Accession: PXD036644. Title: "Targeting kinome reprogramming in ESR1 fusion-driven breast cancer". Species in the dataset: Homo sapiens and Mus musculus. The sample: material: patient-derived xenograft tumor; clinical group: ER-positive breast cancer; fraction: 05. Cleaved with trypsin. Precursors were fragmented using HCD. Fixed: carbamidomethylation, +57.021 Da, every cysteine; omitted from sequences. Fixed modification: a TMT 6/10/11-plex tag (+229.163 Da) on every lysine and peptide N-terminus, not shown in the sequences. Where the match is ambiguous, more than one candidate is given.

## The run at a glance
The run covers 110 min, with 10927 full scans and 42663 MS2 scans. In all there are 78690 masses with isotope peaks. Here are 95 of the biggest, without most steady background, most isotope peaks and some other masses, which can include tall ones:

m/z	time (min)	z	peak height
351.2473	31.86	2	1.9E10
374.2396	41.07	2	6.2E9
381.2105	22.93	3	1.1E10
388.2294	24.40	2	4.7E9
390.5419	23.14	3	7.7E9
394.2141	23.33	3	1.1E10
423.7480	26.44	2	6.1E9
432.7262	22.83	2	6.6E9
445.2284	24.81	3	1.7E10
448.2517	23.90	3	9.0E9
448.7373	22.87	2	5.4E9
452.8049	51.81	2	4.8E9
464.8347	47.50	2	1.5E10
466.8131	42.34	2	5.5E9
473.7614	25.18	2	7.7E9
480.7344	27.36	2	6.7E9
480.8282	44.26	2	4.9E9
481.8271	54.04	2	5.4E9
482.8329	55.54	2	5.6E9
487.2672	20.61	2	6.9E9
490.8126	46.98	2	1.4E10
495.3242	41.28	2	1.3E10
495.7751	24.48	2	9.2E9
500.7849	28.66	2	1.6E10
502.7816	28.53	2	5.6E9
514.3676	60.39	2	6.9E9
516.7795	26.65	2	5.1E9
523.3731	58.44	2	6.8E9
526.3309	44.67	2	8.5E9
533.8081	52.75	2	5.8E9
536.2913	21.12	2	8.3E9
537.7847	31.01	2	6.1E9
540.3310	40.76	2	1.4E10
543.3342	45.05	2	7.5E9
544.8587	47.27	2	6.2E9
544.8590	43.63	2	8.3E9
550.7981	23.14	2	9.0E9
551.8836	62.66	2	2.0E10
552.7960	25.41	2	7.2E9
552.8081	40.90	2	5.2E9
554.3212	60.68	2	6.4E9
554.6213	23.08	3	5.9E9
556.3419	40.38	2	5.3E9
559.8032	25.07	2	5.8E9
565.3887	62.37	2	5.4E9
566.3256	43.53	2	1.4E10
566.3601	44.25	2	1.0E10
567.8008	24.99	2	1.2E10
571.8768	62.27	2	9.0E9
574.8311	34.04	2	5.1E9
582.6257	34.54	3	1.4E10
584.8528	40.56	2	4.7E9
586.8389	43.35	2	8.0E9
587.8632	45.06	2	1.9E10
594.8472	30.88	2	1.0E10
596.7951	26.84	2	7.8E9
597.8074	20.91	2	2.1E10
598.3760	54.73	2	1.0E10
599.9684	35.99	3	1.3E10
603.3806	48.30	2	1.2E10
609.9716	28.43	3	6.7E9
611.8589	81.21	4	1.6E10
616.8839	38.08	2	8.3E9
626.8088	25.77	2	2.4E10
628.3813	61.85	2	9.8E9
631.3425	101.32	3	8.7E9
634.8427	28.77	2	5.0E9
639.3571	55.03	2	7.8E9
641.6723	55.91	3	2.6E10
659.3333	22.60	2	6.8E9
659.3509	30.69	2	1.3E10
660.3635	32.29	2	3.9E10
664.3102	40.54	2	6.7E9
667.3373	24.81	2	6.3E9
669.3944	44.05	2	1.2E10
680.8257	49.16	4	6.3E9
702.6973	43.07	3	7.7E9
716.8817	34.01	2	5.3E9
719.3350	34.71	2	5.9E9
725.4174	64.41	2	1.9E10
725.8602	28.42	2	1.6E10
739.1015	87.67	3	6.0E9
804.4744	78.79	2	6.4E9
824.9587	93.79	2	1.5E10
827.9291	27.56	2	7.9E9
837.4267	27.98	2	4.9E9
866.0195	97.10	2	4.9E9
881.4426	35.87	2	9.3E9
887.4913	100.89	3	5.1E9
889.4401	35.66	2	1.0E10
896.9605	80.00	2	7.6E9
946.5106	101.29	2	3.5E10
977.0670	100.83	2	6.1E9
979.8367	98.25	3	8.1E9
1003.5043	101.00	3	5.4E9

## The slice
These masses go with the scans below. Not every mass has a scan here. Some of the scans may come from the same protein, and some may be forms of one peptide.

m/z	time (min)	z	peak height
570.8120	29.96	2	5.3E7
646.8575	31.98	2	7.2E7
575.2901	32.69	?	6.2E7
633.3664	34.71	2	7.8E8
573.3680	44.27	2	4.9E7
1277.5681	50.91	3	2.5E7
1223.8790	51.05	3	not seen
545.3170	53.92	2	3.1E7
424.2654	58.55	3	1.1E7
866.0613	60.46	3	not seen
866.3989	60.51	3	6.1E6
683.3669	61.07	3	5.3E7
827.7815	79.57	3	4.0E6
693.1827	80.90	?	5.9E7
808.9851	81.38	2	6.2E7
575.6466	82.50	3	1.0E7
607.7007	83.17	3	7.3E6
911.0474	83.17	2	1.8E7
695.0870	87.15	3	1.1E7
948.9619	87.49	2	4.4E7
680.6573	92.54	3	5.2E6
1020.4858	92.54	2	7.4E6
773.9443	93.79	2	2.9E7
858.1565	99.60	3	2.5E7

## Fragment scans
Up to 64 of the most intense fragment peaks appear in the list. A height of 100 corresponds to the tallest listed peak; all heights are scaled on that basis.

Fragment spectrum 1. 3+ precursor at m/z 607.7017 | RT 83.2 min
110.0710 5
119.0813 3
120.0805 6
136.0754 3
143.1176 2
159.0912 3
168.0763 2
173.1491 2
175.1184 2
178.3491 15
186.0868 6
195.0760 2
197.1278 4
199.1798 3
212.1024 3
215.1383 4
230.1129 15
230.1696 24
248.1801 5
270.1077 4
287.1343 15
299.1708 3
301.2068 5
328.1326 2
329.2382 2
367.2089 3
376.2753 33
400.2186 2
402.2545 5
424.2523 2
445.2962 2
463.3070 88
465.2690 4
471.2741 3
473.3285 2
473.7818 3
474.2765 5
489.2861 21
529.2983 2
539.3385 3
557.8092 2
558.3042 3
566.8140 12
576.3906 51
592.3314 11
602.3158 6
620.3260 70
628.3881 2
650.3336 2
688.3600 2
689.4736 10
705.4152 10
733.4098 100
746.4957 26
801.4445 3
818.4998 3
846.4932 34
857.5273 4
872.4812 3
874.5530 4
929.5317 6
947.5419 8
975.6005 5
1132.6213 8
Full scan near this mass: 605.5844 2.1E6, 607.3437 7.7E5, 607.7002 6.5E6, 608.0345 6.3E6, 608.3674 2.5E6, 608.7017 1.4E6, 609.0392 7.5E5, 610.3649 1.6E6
Top candidate: ATSMLITQGLISK
Match probability: 99%
Alternative assignments: none
Source protein: OCIA domain-containing protein 1 (OCIAD1, Q9NX40)
Annotated peaks: b5 733.41, y2 463.31, b4 620.33, y3 576.39, b6 846.49, y1 376.28, y5 746.50, intact tag 230.17, b3 489.29, TQ internal 230.11, TQG internal 287.13, a4 592.33, y4 689.47, a5 705.42, b7 947.54, b9 1132.62, QG internal 186.09, b4-H2O 602.32, b7-H2O 929.53, y7 975.60, b2 402.25, b1 301.21, y6-NH3 857.53, IT-H2O internal 197.13, y6 874.55, IT internal 215.14, b3-H2O 471.27, TQ-H2O internal 212.10, a6 818.50, QGL internal 299.17, ITQG internal 400.22, y2-H2O 445.30

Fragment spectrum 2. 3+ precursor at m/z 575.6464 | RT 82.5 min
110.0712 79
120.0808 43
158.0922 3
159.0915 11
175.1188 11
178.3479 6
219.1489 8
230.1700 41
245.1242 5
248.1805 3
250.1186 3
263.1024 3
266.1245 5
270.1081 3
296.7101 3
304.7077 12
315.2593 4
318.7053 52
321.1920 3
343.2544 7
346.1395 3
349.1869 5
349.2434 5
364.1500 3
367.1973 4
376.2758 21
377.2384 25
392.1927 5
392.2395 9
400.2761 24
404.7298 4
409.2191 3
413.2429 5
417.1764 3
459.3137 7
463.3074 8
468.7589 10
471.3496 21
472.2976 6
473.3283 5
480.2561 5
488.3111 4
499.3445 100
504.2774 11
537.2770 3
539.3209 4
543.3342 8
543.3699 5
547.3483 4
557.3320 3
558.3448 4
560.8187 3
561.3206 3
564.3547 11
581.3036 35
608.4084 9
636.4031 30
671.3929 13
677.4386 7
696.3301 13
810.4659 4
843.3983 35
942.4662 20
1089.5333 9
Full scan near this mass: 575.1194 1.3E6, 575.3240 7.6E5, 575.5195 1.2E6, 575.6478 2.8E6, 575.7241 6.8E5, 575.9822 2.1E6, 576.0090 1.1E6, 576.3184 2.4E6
Top candidate: IGVHFVFDTAFSR
Match probability: 99%
Alternative assignments: none
Source protein: Cytosolic iron-sulfur assembly component 3 (CIAO3, Q9H6Q4)
Annotated peaks: b3 499.34, imm(H) 110.07, b4++ 318.71, imm(F) 120.08, intact tag 230.17, y7 843.40, y5 581.30, b4 636.40, b2 400.28, a3 471.35, y8 942.47, y6 696.33, y1 175.12, b5++ 392.24, y9 1089.53, a4 608.41, b1 343.25, y2-NH3 245.12, y3-NH3 392.19, y4 480.26, a1 315.26, FDT-H2O internal 346.14, y3 409.22, y1-NH3 158.09, FDT internal 364.15, FD internal 263.10

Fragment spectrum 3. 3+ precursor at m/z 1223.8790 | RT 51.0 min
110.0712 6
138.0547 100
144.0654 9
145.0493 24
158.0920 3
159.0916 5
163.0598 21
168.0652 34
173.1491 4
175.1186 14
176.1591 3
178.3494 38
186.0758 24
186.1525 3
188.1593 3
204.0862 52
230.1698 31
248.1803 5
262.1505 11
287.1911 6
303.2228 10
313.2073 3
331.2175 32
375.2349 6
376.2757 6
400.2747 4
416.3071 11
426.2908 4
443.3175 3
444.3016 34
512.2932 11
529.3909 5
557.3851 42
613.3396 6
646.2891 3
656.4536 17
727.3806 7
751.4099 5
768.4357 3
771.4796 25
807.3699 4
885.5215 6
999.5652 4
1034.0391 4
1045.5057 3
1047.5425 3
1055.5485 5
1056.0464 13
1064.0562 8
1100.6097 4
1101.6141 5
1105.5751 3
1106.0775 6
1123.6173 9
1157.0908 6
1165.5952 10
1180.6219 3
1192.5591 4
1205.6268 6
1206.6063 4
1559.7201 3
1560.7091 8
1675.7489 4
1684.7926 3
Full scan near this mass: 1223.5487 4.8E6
Top candidate: TILVDNNTWNNTHISR with an N-glycan of about 1541 Da, composition not settled, taking the precursor as the M+2 isotope peak
Match probability: 90%
Alternative assignments: none
Source protein: Dolichyl-diphosphooligosaccharide--protein glycosyltransferase subunit STT3A (STT3A, P46977)
Annotated peaks: HexNAc fragment oxonium 138.05, HexNAc oxonium 204.09, b3 557.39, HexNAc-2H2O oxonium 168.07, b2 444.30, b1 331.22, intact tag 230.17, b5 771.48, HexNAc-H2O oxonium 186.08, b4 656.45, y1 175.12, a2 416.31, y4 512.29, y2 262.15, a1 303.22, Y1++ 1165.60, HexNAc fragment oxonium 144.07, Y0++ 1064.06, y6 727.38, imm(H) 110.07, y3 375.23, y5 613.34, b6 885.52, b8 iso1 1101.61, a3 529.39, imm(W) 159.09, b2-H2O 426.29, b8 1100.61, b7 999.57, y1-NH3 158.09

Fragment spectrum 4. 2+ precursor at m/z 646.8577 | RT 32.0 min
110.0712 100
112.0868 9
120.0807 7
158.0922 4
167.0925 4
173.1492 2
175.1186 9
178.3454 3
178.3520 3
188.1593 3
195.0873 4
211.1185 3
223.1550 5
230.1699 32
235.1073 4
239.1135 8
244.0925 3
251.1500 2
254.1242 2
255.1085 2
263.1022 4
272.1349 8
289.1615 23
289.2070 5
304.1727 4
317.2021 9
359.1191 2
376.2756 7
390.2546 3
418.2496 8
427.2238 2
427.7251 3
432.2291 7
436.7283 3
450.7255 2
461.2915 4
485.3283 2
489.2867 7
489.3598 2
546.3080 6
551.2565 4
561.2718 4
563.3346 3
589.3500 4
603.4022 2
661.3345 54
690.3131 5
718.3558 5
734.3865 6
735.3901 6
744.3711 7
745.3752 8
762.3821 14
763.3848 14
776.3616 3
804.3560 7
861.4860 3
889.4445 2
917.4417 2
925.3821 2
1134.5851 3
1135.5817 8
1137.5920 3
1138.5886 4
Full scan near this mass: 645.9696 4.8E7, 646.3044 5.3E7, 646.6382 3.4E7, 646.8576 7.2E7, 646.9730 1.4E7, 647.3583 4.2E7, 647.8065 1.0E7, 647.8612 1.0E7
Top candidate: SDEENLK
Match probability: 90%
Alternative assignments: none
Source protein: Pleckstrin homology-like domain family B member 1 (PHLDB1, Q86UU1) (or a close relative)
Annotated peaks: intact tag 230.17, b1 317.20, b2 432.23, y1 376.28, b5 804.36, b4 690.31, a1 289.21, b3 561.27, y5 861.49, a5 776.36, a6 889.44, b6 917.44, y2 489.36, y3 603.40

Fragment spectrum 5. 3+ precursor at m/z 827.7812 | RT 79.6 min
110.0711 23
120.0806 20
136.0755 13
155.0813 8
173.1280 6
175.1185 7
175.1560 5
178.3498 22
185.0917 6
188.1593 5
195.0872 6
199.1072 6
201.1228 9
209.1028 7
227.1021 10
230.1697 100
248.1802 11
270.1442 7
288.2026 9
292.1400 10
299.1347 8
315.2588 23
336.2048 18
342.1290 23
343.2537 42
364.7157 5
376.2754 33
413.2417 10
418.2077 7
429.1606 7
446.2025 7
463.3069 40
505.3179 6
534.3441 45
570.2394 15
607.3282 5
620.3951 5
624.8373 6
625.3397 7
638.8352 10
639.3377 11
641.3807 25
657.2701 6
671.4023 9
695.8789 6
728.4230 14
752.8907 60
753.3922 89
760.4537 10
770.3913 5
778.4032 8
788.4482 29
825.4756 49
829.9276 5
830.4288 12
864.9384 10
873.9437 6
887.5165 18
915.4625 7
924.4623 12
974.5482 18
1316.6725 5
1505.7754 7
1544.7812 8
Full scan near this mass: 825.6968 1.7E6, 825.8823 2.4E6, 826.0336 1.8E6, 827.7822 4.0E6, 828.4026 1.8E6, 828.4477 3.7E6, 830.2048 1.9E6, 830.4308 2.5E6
Top candidate: IPSNFVSPEDLDIPGHASK
Match probability: 99%
Alternative assignments: none
Source protein: Tyrosine-protein phosphatase non-receptor type 7 (PTPN7, P35236)
Annotated peaks: intact tag 230.17, y6 825.48, y3 534.34, b1 343.25, y2 463.31, y1 376.28, b5 788.45, b4 641.38, imm(H) 110.07, a1 315.26, PED internal 342.13, imm(F) 120.08, y4++ 336.20, b7 974.55, b6 887.52, PEDLD internal 570.24, y5 728.42, PGH internal 292.14, y6++ 413.24, a5 760.45, PE internal 227.10, y4 671.40, PSN internal 299.13, PG internal 155.08, PSNF internal 446.20, SPED internal 429.16, HA internal 209.10, PS internal 185.09, GH internal 195.09, PE-CO internal 199.11, y5++ 364.72

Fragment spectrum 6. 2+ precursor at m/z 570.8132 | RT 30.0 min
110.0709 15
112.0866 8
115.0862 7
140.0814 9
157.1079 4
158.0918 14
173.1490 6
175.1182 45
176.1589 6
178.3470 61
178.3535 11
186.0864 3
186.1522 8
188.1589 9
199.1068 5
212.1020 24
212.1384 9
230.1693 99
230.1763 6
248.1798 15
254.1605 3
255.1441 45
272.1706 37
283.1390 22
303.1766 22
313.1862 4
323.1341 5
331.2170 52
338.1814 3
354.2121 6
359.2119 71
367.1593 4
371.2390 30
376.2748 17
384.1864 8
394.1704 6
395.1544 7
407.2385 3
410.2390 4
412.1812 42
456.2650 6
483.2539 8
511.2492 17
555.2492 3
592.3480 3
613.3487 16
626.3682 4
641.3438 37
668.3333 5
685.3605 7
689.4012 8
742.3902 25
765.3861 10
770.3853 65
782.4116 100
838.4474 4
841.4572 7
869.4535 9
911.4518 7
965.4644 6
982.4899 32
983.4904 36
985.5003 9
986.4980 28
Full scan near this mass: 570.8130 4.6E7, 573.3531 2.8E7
Top candidate: EPNAEVPR
Match probability: 99%
Alternative assignments: none
Source protein: OCIA domain-containing protein 1 (OCIAD1, Q9NX40)
Annotated peaks: y7 782.41, intact tag 230.17, b1 359.21, b5 770.39, a1 331.22, y1 175.12, y2-NH3 255.14, PNAE internal 412.18, b4 641.34, y2 272.17, y3 371.24, a5 742.39, PN internal 212.10, PNA internal 283.14, PNAEV internal 511.25, a4 613.35, y1-NH3 158.09, y7-NH3 765.39, b6 869.45, imm(R-NH3) 112.09, y4-NH3 483.25, a6 841.46, y6 685.36, b2 456.27, y3-NH3 354.21, y6-NH3 668.33, y1-H2O 157.11, y2-H2O 254.16, NA internal 186.09

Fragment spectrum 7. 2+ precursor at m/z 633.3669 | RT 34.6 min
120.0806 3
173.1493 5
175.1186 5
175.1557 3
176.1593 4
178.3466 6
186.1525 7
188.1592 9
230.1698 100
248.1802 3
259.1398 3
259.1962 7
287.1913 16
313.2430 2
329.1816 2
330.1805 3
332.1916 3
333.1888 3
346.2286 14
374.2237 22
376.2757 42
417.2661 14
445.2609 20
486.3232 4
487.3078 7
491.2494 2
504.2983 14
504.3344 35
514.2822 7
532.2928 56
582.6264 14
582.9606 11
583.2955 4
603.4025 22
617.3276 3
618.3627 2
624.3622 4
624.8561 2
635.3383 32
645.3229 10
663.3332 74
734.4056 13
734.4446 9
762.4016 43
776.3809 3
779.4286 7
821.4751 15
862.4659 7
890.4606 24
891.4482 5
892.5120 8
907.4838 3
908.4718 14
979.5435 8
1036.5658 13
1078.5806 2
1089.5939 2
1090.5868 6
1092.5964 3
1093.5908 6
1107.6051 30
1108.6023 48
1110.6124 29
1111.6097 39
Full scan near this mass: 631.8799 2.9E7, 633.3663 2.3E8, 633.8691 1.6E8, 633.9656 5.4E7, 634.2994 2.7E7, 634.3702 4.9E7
Top candidate: GSASMVQK
Match probability: 99%
Alternative assignments: none
Source protein: CXXC motif containing zinc binding protein (CZIB, Q9NWV4)
Annotated peaks: intact tag 230.17, b5 663.33, b4 532.29, b6 762.40, y1 376.28, y2 504.33, a5 635.34, b7 890.46, b2 374.22, y3 603.40, b3 445.26, b1 287.19, y5 821.48, a3 417.27, a4 504.30, a2 346.23, a6 734.41, b5-H2O 645.32, y4 734.44, y7 979.54, y6 892.51, y2-NH3 487.31, a1 259.20, b4-H2O 514.28, a7 862.47, p-H2O++ 624.36, y2-H2O 486.32, p-NH3++ 624.86

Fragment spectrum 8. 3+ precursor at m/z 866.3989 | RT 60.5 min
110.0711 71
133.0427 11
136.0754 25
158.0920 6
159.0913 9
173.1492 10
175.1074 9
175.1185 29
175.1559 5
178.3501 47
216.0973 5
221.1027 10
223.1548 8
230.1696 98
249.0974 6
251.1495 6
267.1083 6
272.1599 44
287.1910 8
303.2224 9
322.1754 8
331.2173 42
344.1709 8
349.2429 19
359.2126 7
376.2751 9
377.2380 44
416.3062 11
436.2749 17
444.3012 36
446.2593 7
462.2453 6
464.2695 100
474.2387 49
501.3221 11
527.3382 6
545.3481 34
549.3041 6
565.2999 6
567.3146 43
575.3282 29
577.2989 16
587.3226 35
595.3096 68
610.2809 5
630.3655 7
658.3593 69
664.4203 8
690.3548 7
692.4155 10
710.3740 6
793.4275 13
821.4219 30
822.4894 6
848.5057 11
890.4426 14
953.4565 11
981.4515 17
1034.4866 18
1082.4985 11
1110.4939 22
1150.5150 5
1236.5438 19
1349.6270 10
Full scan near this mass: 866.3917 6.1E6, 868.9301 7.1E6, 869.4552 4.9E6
Top candidate: EDLAYCEHLSDSQEDITWR via the M+1 peak
Match probability: 99%
Alternative assignments: none
Source protein: Bromodomain adjacent to zinc finger domain protein 2A (BAZ2A, Q9UIF9)
Annotated peaks: intact tag 230.17, imm(H) 110.07, b4 658.36, b2 474.24, a1 331.22, b3 587.32, b5 821.42, y1 175.12, y4 575.33, imm(Y) 136.08, b7 1110.49, y10 1236.54, y8 1034.49, b6 981.45, a5 793.43, imm(C(cam)) 133.04, a7 1082.50, a6 953.46, y11 1349.63, imm(W) 159.09, y2-NH3 344.17, y5 690.35, b1 359.21, a4 630.37, y3 462.25, y1-NH3 158.09

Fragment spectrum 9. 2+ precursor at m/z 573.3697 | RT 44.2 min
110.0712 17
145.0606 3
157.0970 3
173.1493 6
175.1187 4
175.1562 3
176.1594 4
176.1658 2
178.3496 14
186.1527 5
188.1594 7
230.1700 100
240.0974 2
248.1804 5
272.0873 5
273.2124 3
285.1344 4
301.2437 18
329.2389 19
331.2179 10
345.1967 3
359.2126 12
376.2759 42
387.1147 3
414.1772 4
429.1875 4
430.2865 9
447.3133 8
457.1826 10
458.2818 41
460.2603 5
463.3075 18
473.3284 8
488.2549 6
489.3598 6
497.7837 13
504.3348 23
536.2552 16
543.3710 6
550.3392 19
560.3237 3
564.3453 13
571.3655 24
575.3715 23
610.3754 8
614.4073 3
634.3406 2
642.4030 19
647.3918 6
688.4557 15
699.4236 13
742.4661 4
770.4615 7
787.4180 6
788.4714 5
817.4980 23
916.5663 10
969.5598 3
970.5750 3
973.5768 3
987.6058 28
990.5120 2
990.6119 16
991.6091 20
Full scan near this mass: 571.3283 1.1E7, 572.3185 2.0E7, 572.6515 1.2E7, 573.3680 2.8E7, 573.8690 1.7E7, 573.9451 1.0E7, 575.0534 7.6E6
Top candidate: VELAGAK
Match probability: 99%
Alternative assignments: none
Source protein: Septin-9 (Septin9, Q80UG5, Mus musculus)
Annotated peaks: intact tag 230.17, y1 376.28, b2 458.28, b3 571.37, y3 504.33, y6 817.50, y4 575.37, b1 329.24, b4 642.40, a1 301.24, y5 688.46, b5 699.42, a2 430.29, y2 447.31, b6 770.46, a3 543.37, a6 742.47, a4 614.41

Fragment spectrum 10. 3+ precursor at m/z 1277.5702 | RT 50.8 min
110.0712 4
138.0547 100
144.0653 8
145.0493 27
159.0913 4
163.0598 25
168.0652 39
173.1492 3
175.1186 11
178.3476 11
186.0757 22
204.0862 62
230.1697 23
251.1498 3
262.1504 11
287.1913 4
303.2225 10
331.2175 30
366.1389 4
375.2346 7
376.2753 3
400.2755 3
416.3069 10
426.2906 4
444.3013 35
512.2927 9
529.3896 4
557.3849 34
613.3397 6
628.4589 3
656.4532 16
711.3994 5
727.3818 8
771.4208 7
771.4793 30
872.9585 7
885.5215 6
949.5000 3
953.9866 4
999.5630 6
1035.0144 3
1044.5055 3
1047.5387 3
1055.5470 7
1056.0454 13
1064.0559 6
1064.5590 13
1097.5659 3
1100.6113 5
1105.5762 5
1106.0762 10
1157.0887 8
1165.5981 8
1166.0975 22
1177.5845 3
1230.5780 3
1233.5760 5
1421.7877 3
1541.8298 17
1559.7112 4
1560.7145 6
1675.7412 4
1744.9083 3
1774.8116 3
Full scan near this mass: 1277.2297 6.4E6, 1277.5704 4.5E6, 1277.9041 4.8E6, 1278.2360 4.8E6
Top candidate: no reliable match

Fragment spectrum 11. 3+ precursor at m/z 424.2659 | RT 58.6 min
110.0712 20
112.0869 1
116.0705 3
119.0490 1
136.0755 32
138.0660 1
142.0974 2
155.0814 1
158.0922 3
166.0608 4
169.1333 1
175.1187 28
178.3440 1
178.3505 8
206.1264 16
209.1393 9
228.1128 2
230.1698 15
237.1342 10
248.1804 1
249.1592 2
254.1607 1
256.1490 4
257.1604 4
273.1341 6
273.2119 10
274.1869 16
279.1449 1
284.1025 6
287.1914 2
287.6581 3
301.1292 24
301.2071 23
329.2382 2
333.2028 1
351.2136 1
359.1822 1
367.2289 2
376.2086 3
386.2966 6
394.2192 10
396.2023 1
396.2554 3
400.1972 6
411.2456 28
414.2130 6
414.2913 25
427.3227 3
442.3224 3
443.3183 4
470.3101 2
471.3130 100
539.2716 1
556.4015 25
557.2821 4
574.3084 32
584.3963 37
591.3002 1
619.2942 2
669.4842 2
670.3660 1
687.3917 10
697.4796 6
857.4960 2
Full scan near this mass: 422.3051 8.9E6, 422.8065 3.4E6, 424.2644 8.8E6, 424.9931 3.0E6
Top candidate: ALGLLYHVR
Match probability: 99%
Alternative assignments: none
Source protein: Coatomer subunit gamma-1 (COPG1, Q9Y678)
Annotated peaks: b3 471.31, b4 584.40, imm(Y) 136.08, y4 574.31, y1 175.12, y3 411.25, a4 556.40, b2 414.29, YH internal 301.13, b1 301.21, imm(H) 110.07, y2 274.19, y3++ 206.13, intact tag 230.17, HV internal 237.13, y5 687.39, y3-NH3 394.22, a1 273.21, HV-CO internal 209.14, YHV internal 400.20, YH-CO internal 273.13, a2 386.30, LYH internal 414.21, b5 697.48, y4-NH3 557.28, y2-NH3 257.16, a3 443.32, y1-NH3 158.09, y4++ 287.66, a5 669.48, y7 857.50, y4-NH3++ 279.14, y5-NH3 670.37, imm(R-NH3) 112.09

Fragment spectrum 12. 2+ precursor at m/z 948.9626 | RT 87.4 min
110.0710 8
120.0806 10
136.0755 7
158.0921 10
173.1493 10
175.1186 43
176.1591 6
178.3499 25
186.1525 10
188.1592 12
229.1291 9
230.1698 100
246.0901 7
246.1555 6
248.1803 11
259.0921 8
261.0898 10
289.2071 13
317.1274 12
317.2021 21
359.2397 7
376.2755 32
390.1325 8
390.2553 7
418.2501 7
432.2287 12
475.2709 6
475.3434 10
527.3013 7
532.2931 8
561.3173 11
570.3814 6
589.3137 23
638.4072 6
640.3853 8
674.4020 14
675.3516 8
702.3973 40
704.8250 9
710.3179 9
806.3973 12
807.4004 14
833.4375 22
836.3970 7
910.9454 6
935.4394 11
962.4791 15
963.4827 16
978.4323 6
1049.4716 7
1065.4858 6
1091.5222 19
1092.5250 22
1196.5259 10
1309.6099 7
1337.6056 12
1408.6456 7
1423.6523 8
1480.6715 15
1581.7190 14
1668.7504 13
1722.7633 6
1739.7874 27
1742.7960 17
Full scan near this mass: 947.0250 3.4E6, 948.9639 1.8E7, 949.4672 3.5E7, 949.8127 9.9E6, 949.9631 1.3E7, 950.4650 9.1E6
Top candidate: STGGGLMEEMNAMLAR
Match probability: 99%
Alternative assignments: none
Source protein: Vasodilator-stimulated phosphoprotein (Vasp, P70460, Mus musculus)
Annotated peaks: intact tag 230.17, y1 175.12, b6 702.40, b5 589.31, b9 iso1 1092.53, b7 833.44, b1 317.20, b9 1091.52, b8 iso1 963.48, b8 962.48, a6 674.40, a1 289.21, MNA internal 317.13, y7 806.40, y5 561.32, y8 935.44, y1-NH3 158.09, y2-NH3 229.13, MEE internal 390.13, b4 532.29, a2 390.26, b2 418.25, y3 359.24, y2 246.16, b3 475.27

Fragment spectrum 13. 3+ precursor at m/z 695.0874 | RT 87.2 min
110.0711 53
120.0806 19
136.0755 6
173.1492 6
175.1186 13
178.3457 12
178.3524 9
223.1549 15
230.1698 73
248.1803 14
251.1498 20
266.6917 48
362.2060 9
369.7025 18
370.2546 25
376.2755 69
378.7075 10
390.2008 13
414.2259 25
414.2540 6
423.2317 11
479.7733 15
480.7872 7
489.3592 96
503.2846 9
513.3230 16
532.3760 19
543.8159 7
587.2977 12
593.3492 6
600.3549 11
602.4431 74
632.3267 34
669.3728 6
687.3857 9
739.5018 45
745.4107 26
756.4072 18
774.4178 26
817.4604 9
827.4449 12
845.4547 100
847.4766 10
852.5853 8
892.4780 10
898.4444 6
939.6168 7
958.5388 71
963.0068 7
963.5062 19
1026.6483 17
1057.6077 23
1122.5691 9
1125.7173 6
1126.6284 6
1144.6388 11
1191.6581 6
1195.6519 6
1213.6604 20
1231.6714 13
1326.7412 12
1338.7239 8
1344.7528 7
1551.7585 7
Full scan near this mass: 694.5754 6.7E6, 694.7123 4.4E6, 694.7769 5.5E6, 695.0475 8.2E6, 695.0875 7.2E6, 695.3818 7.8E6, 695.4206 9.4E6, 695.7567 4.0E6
Top candidate: PSVSSSALVSSLHLLK
Match probability: 99%
Alternative assignments: none
Source protein: Coatomer subunit gamma-1 (COPG1, Q9Y678)
Annotated peaks: b7 845.45, y2 489.36, y3 602.44, intact tag 230.17, b8 958.54, y1 376.28, imm(H) 110.07, y4 739.50, b6 774.42, y4++ 370.25, b9 1057.61, b11-H2O 1213.66, LH internal 251.15, b6-H2O 756.41, y7 1026.65, b3 513.32, LH-CO internal 223.15, b11 1231.67, b12-H2O 1326.74, b7-H2O 827.44, b10 1144.64, b4 600.35, b5 687.39, a7 817.46, y5 852.59, y6 939.62, b12 1344.75, y8 1125.72, b2 414.25, b5-H2O 669.37, b10-H2O 1126.63

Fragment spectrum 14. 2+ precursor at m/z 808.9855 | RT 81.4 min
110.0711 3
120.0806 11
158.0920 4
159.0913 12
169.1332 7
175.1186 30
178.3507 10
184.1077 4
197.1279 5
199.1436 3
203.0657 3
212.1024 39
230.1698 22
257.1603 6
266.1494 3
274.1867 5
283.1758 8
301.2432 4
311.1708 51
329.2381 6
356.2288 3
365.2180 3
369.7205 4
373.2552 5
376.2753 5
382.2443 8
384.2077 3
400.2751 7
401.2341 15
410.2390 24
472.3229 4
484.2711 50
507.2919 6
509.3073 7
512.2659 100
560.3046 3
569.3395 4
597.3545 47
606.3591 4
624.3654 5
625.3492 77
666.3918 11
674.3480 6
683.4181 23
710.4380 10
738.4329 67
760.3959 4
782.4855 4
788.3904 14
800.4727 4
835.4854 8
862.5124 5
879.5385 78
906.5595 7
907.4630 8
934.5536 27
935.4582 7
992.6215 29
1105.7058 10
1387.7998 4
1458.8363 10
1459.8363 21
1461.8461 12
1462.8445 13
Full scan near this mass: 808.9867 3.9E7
Top candidate: D(-h2o)GQILPVPNVVVR
Match probability: 90%
Alternative assignments: none
Source protein: Protein RCC2 (RCC2, Q9P258)
Annotated peaks: b3 512.27, y8 879.54, b4 625.35, b5 738.43, VPN internal 311.17, a3 484.27, a4 597.35, PN internal 212.10, y1 175.12, y9 992.62, b7 934.55, VPNV internal 410.24, y6 683.42, intact tag 230.17, y6-NH3 666.39, a5 710.44, y10 1105.71, b6 835.49, PNVVV internal 509.31, PV-CO internal 169.13, a7 906.56, y2-NH3 257.16, PVPNV internal 507.29, y2 274.19, PV internal 197.13, y3 373.26, y8-NH3 862.51, y7 782.49, y5-NH3 569.34, PVPNVV internal 606.36, PN-CO internal 184.11, y4 472.32, y1-NH3 158.09, p-NH3++ 800.47, y3-NH3 356.23, b2 384.21, VV internal 199.14

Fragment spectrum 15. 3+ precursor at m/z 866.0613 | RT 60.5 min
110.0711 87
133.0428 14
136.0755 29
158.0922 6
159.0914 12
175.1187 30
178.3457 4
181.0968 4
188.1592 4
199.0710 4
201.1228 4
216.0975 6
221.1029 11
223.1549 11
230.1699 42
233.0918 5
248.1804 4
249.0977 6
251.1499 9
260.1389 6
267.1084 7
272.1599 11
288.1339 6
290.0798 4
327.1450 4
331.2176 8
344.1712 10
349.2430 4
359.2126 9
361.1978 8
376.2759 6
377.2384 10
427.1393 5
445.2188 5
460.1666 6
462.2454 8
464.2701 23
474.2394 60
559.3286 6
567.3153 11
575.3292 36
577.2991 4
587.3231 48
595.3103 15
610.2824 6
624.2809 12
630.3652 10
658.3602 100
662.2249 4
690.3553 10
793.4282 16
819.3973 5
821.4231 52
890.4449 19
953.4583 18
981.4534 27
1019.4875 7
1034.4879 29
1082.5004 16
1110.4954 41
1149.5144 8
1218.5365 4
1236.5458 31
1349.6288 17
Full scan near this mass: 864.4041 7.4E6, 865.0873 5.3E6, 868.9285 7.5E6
Top candidate: EDLAYCEHLSDSQEDITWR
Match probability: 99%
Alternative assignments: none
Source protein: Bromodomain adjacent to zinc finger domain protein 2A (BAZ2A, Q9UIF9)
Annotated peaks: b4 658.36, imm(H) 110.07, b2 474.24, b5 821.42, b3 587.32, intact tag 230.17, b7 1110.50, y4 575.33, y10 1236.55, y1 175.12, y8 1034.49, imm(Y) 136.08, b6 981.45, a6 953.46, y11 1349.63, a7 1082.50, a5 793.43, imm(C(cam)) 133.04, b8++ 624.28, imm(W) 159.09, HL-CO internal 223.15, y5 690.36, y2-NH3 344.17, a4 630.37, HL internal 251.15, b1 359.21, y9 1149.51, y2 361.20, y3 462.25, a1 331.22, EH internal 267.11, DSQE internal 460.17, y1-NH3 158.09, EH-H2O internal 249.10, SQ internal 216.10, TW internal 288.13, a3 559.33, TW-CO internal 260.14, CEH internal 427.14, y3-NH3 445.22, y6 819.40, CE internal 290.08, LS internal 201.12, y10-H2O 1218.54

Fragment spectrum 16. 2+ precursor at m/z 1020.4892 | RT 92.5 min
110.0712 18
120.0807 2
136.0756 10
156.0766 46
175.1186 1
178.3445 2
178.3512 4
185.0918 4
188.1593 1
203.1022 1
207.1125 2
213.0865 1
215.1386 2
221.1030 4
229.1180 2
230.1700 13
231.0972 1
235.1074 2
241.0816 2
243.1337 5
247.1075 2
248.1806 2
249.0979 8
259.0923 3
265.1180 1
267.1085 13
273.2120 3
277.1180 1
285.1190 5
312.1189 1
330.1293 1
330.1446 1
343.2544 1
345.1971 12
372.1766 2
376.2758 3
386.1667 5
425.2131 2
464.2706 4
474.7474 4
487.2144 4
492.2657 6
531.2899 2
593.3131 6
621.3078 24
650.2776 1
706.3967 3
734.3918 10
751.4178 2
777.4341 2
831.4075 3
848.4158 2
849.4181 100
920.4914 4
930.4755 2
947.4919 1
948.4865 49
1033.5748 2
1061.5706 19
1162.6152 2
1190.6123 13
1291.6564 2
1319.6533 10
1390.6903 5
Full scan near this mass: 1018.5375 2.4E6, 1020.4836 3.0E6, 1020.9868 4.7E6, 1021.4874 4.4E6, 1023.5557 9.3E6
Top candidate: DFELDVLEEAYTTEH
Match probability: 99%
Alternative assignments: none
Source protein: Dolichyl-diphosphooligosaccharide--protein glycosyltransferase subunit STT3A (STT3A, P46977)
Annotated peaks: b5 849.42, b6 948.49, y1 156.08, b3 621.31, b7 1061.57, imm(H) 110.07, b8 1190.61, intact tag 230.17, y2-H2O 267.11, b1 345.20, b9 1319.65, b4 734.39, imm(Y) 136.08, b2 492.27, a3 593.31, y2 285.12, EL internal 243.13, y3 386.17, b10 1390.69, a6 920.49, a2 464.27, TT-H2O internal 185.09, y4 487.21, EE internal 259.09, b5-H2O 831.41, a4 706.40, LEE internal 372.18, a7 1033.57, EE-H2O internal 241.08, LD internal 229.12, imm(F) 120.08, YT-H2O internal 247.11, a9 1291.66, AY-CO internal 207.11, EL-CO internal 215.14, a8 1162.62, AY internal 235.11, b6-H2O 930.48, EEA internal 330.13, TE internal 231.10, FE internal 277.12, TE-H2O internal 213.09, EEA-H2O internal 312.12, y5 650.28, YT internal 265.12, TT internal 203.10

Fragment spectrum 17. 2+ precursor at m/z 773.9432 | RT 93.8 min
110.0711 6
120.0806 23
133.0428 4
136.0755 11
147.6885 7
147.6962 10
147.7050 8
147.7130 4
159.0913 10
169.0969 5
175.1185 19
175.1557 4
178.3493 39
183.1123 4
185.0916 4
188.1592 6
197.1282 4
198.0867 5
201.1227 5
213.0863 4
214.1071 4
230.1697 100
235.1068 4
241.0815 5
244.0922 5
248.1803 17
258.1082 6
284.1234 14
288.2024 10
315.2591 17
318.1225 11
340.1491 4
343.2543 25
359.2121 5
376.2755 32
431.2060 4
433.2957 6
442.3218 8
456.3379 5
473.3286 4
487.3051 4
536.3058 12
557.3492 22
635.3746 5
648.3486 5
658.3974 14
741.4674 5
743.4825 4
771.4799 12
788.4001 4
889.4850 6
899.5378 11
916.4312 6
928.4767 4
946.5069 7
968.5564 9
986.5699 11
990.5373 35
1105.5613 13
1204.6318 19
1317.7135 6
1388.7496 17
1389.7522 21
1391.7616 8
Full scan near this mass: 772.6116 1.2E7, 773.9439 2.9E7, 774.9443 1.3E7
Top candidate: IVDTLQSIICR
Match probability: 99%
Alternative assignments: none
Source protein: Sec1 family domain-containing protein 2 (Scfd2, Q8BTY8, Mus musculus)
Annotated peaks: intact tag 230.17, y8 990.54, b1 343.25, b3 557.35, y10 1204.63, y1 175.12, a1 315.26, b4 658.40, y9 1105.56, b5 771.48, y2-NH3 318.12, b6 899.54, b7 986.57, b7-H2O 968.56, b2 442.32, y7 889.49, y5 648.35, y3-NH3 431.21, imm(C(cam)) 133.04, a5 743.48

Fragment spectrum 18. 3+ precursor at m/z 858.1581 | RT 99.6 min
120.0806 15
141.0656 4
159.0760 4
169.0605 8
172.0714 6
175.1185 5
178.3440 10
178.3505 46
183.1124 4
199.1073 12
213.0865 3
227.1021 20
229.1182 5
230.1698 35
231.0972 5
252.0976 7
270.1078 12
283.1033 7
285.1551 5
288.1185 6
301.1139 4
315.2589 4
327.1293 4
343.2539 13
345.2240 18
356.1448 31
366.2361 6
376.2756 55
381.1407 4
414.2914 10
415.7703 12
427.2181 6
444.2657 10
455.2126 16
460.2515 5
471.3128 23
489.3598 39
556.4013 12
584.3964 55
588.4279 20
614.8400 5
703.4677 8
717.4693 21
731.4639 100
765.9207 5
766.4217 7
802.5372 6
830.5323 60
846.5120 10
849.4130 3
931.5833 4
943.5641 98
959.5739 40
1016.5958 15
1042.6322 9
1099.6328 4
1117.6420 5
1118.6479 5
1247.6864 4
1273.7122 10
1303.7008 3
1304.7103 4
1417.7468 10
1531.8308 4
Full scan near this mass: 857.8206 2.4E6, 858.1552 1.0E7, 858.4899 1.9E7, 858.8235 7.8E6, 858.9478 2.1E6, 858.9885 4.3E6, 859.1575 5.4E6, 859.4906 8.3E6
Top candidate: LAGIFVEGTEGNLVPEEVIK
Match probability: 99%
Alternative assignments: none
Source protein: Bromodomain adjacent to zinc finger domain protein 2A (BAZ2A, Q9UIF9)
Annotated peaks: b5 731.46, y6 943.56, b6 830.53, y1 376.28, b4 584.40, b7 959.57, y2 489.36, intact tag 230.17, PEE internal 356.14, b3 471.31, y4 717.47, PE internal 227.10, y3 588.43, VPEE internal 455.21, b8 1016.60, imm(F) 120.08, b1 343.25, a4 556.40, PE-CO internal 199.11, EGT-H2O internal 270.11, b2 414.29, y5 846.51, b12 1417.75, y7 1042.63, a5 703.47, EGN-H2O internal 283.10, EGT internal 288.12, GN internal 172.07, a6 802.54, b9 iso1 1118.65, GNL internal 285.16, b9 1117.64, VE internal 229.12, TE internal 231.10, b11 iso1 1304.71, EGN internal 301.11, b9-H2O 1099.63, a1 315.26, GT internal 159.08, a7 931.58, GT-H2O internal 141.07, TE-H2O internal 213.09, b11 1303.70

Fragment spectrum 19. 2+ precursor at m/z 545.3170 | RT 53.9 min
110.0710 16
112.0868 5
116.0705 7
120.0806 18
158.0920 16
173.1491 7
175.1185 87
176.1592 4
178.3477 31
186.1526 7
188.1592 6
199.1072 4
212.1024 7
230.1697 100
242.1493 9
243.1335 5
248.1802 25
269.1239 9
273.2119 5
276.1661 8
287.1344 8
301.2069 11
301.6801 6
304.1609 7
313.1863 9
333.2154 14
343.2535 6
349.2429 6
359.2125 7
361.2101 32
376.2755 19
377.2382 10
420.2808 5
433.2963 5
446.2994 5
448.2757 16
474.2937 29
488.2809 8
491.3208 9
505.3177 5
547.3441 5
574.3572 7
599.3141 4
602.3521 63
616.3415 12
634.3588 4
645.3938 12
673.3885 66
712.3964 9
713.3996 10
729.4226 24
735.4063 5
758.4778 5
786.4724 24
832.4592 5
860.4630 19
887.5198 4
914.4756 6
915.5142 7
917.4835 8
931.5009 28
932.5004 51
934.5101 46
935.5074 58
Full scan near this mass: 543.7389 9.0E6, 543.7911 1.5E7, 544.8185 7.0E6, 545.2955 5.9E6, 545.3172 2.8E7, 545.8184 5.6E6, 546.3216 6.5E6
Top candidate: MLQAIER
Match probability: 70%
Alternative assignments: MLQALER 25%
Mass alone cannot separate the I and L versions.
Source protein: Coatomer subunit gamma-1 (COPG1, Q9Y678) (or a close relative)
Annotated peaks, taking the likeliest candidate: intact tag 230.17, y1 175.12, b4 673.39, b3 602.35, b1 361.21, b2 474.29, y6 729.42, b5 786.47, y1-NH3 158.09, a1 333.22, a4 645.39, y5 616.34, LQA internal 313.19, y6-NH3 712.40, y2-NH3 287.13, y4 488.28, y2 304.16, b6 915.51, a3 574.36, imm(R-NH3) 112.09, a2 446.30, a5 758.48, a6 887.52, y5-NH3 599.31

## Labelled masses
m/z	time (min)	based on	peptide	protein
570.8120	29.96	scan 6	EPNAEVPR	OCIAD1
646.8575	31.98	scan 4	SDEENLK	PHLDB1 (or a close relative)
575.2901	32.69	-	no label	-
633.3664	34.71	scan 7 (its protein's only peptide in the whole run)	GSASMVQK	CZIB (rests on one peptide)
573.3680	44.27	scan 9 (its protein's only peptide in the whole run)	VELAGAK	Septin9 (rests on one peptide)
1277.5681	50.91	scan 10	no label	-
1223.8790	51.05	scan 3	TILVDNNTWNNTHISR with an N-glycan of about 1541 Da, composition not settled, taking the precursor as the M+2 isotope peak	STT3A
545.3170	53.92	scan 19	MLQAIER (I or L uncertain)	COPG1 (or a close relative)
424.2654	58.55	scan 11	ALGLLYHVR	COPG1
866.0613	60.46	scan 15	EDLAYCEHLSDSQEDITWR	BAZ2A
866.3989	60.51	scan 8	EDLAYCEHLSDSQEDITWR via the M+1 peak	BAZ2A
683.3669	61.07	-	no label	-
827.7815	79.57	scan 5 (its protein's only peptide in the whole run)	IPSNFVSPEDLDIPGHASK	PTPN7 (rests on one peptide)
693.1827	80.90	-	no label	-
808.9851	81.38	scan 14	D(-h2o)GQILPVPNVVVR	RCC2
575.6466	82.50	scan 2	IGVHFVFDTAFSR	CIAO3
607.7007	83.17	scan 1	ATSMLITQGLISK	OCIAD1
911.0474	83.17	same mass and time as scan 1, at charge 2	ATSMLITQGLISK	OCIAD1
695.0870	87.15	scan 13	PSVSSSALVSSLHLLK	COPG1
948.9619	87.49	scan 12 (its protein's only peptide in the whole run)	STGGGLMEEMNAMLAR	Vasp (rests on one peptide)
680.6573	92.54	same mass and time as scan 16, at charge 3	DFELDVLEEAYTTEH	STT3A
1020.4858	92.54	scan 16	DFELDVLEEAYTTEH	STT3A
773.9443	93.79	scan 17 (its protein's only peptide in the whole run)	IVDTLQSIICR	Scfd2 (rests on one peptide)
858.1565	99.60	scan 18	LAGIFVEGTEGNLVPEEVIK	BAZ2A

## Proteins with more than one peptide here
- Scans 1 and 6: 2 peptides of OCIA domain-containing protein 1 (OCIAD1, Q9NX40). These scans cover residues 9-16 and 52-64 of its 245 residues.
- Scans 3 and 16: 2 peptides of Dolichyl-diphosphooligosaccharide--protein glycosyltransferase subunit STT3A (STT3A, P46977). These scans cover residues 539-554 and 672-686 of its 705 residues.
- Scans 8, 15 and 18: 2 peptides of Bromodomain adjacent to zinc finger domain protein 2A (BAZ2A, Q9UIF9). These scans cover residues 1131-1150 and 1548-1566 of its 1905 residues.
- Scans 11, 13 and 19: 3 peptides of Coatomer subunit gamma-1 (COPG1, Q9Y678). These scans cover residues 136-142, 153-168 and 196-204 of its 874 residues. 1 of the peptides could also come from a close relative.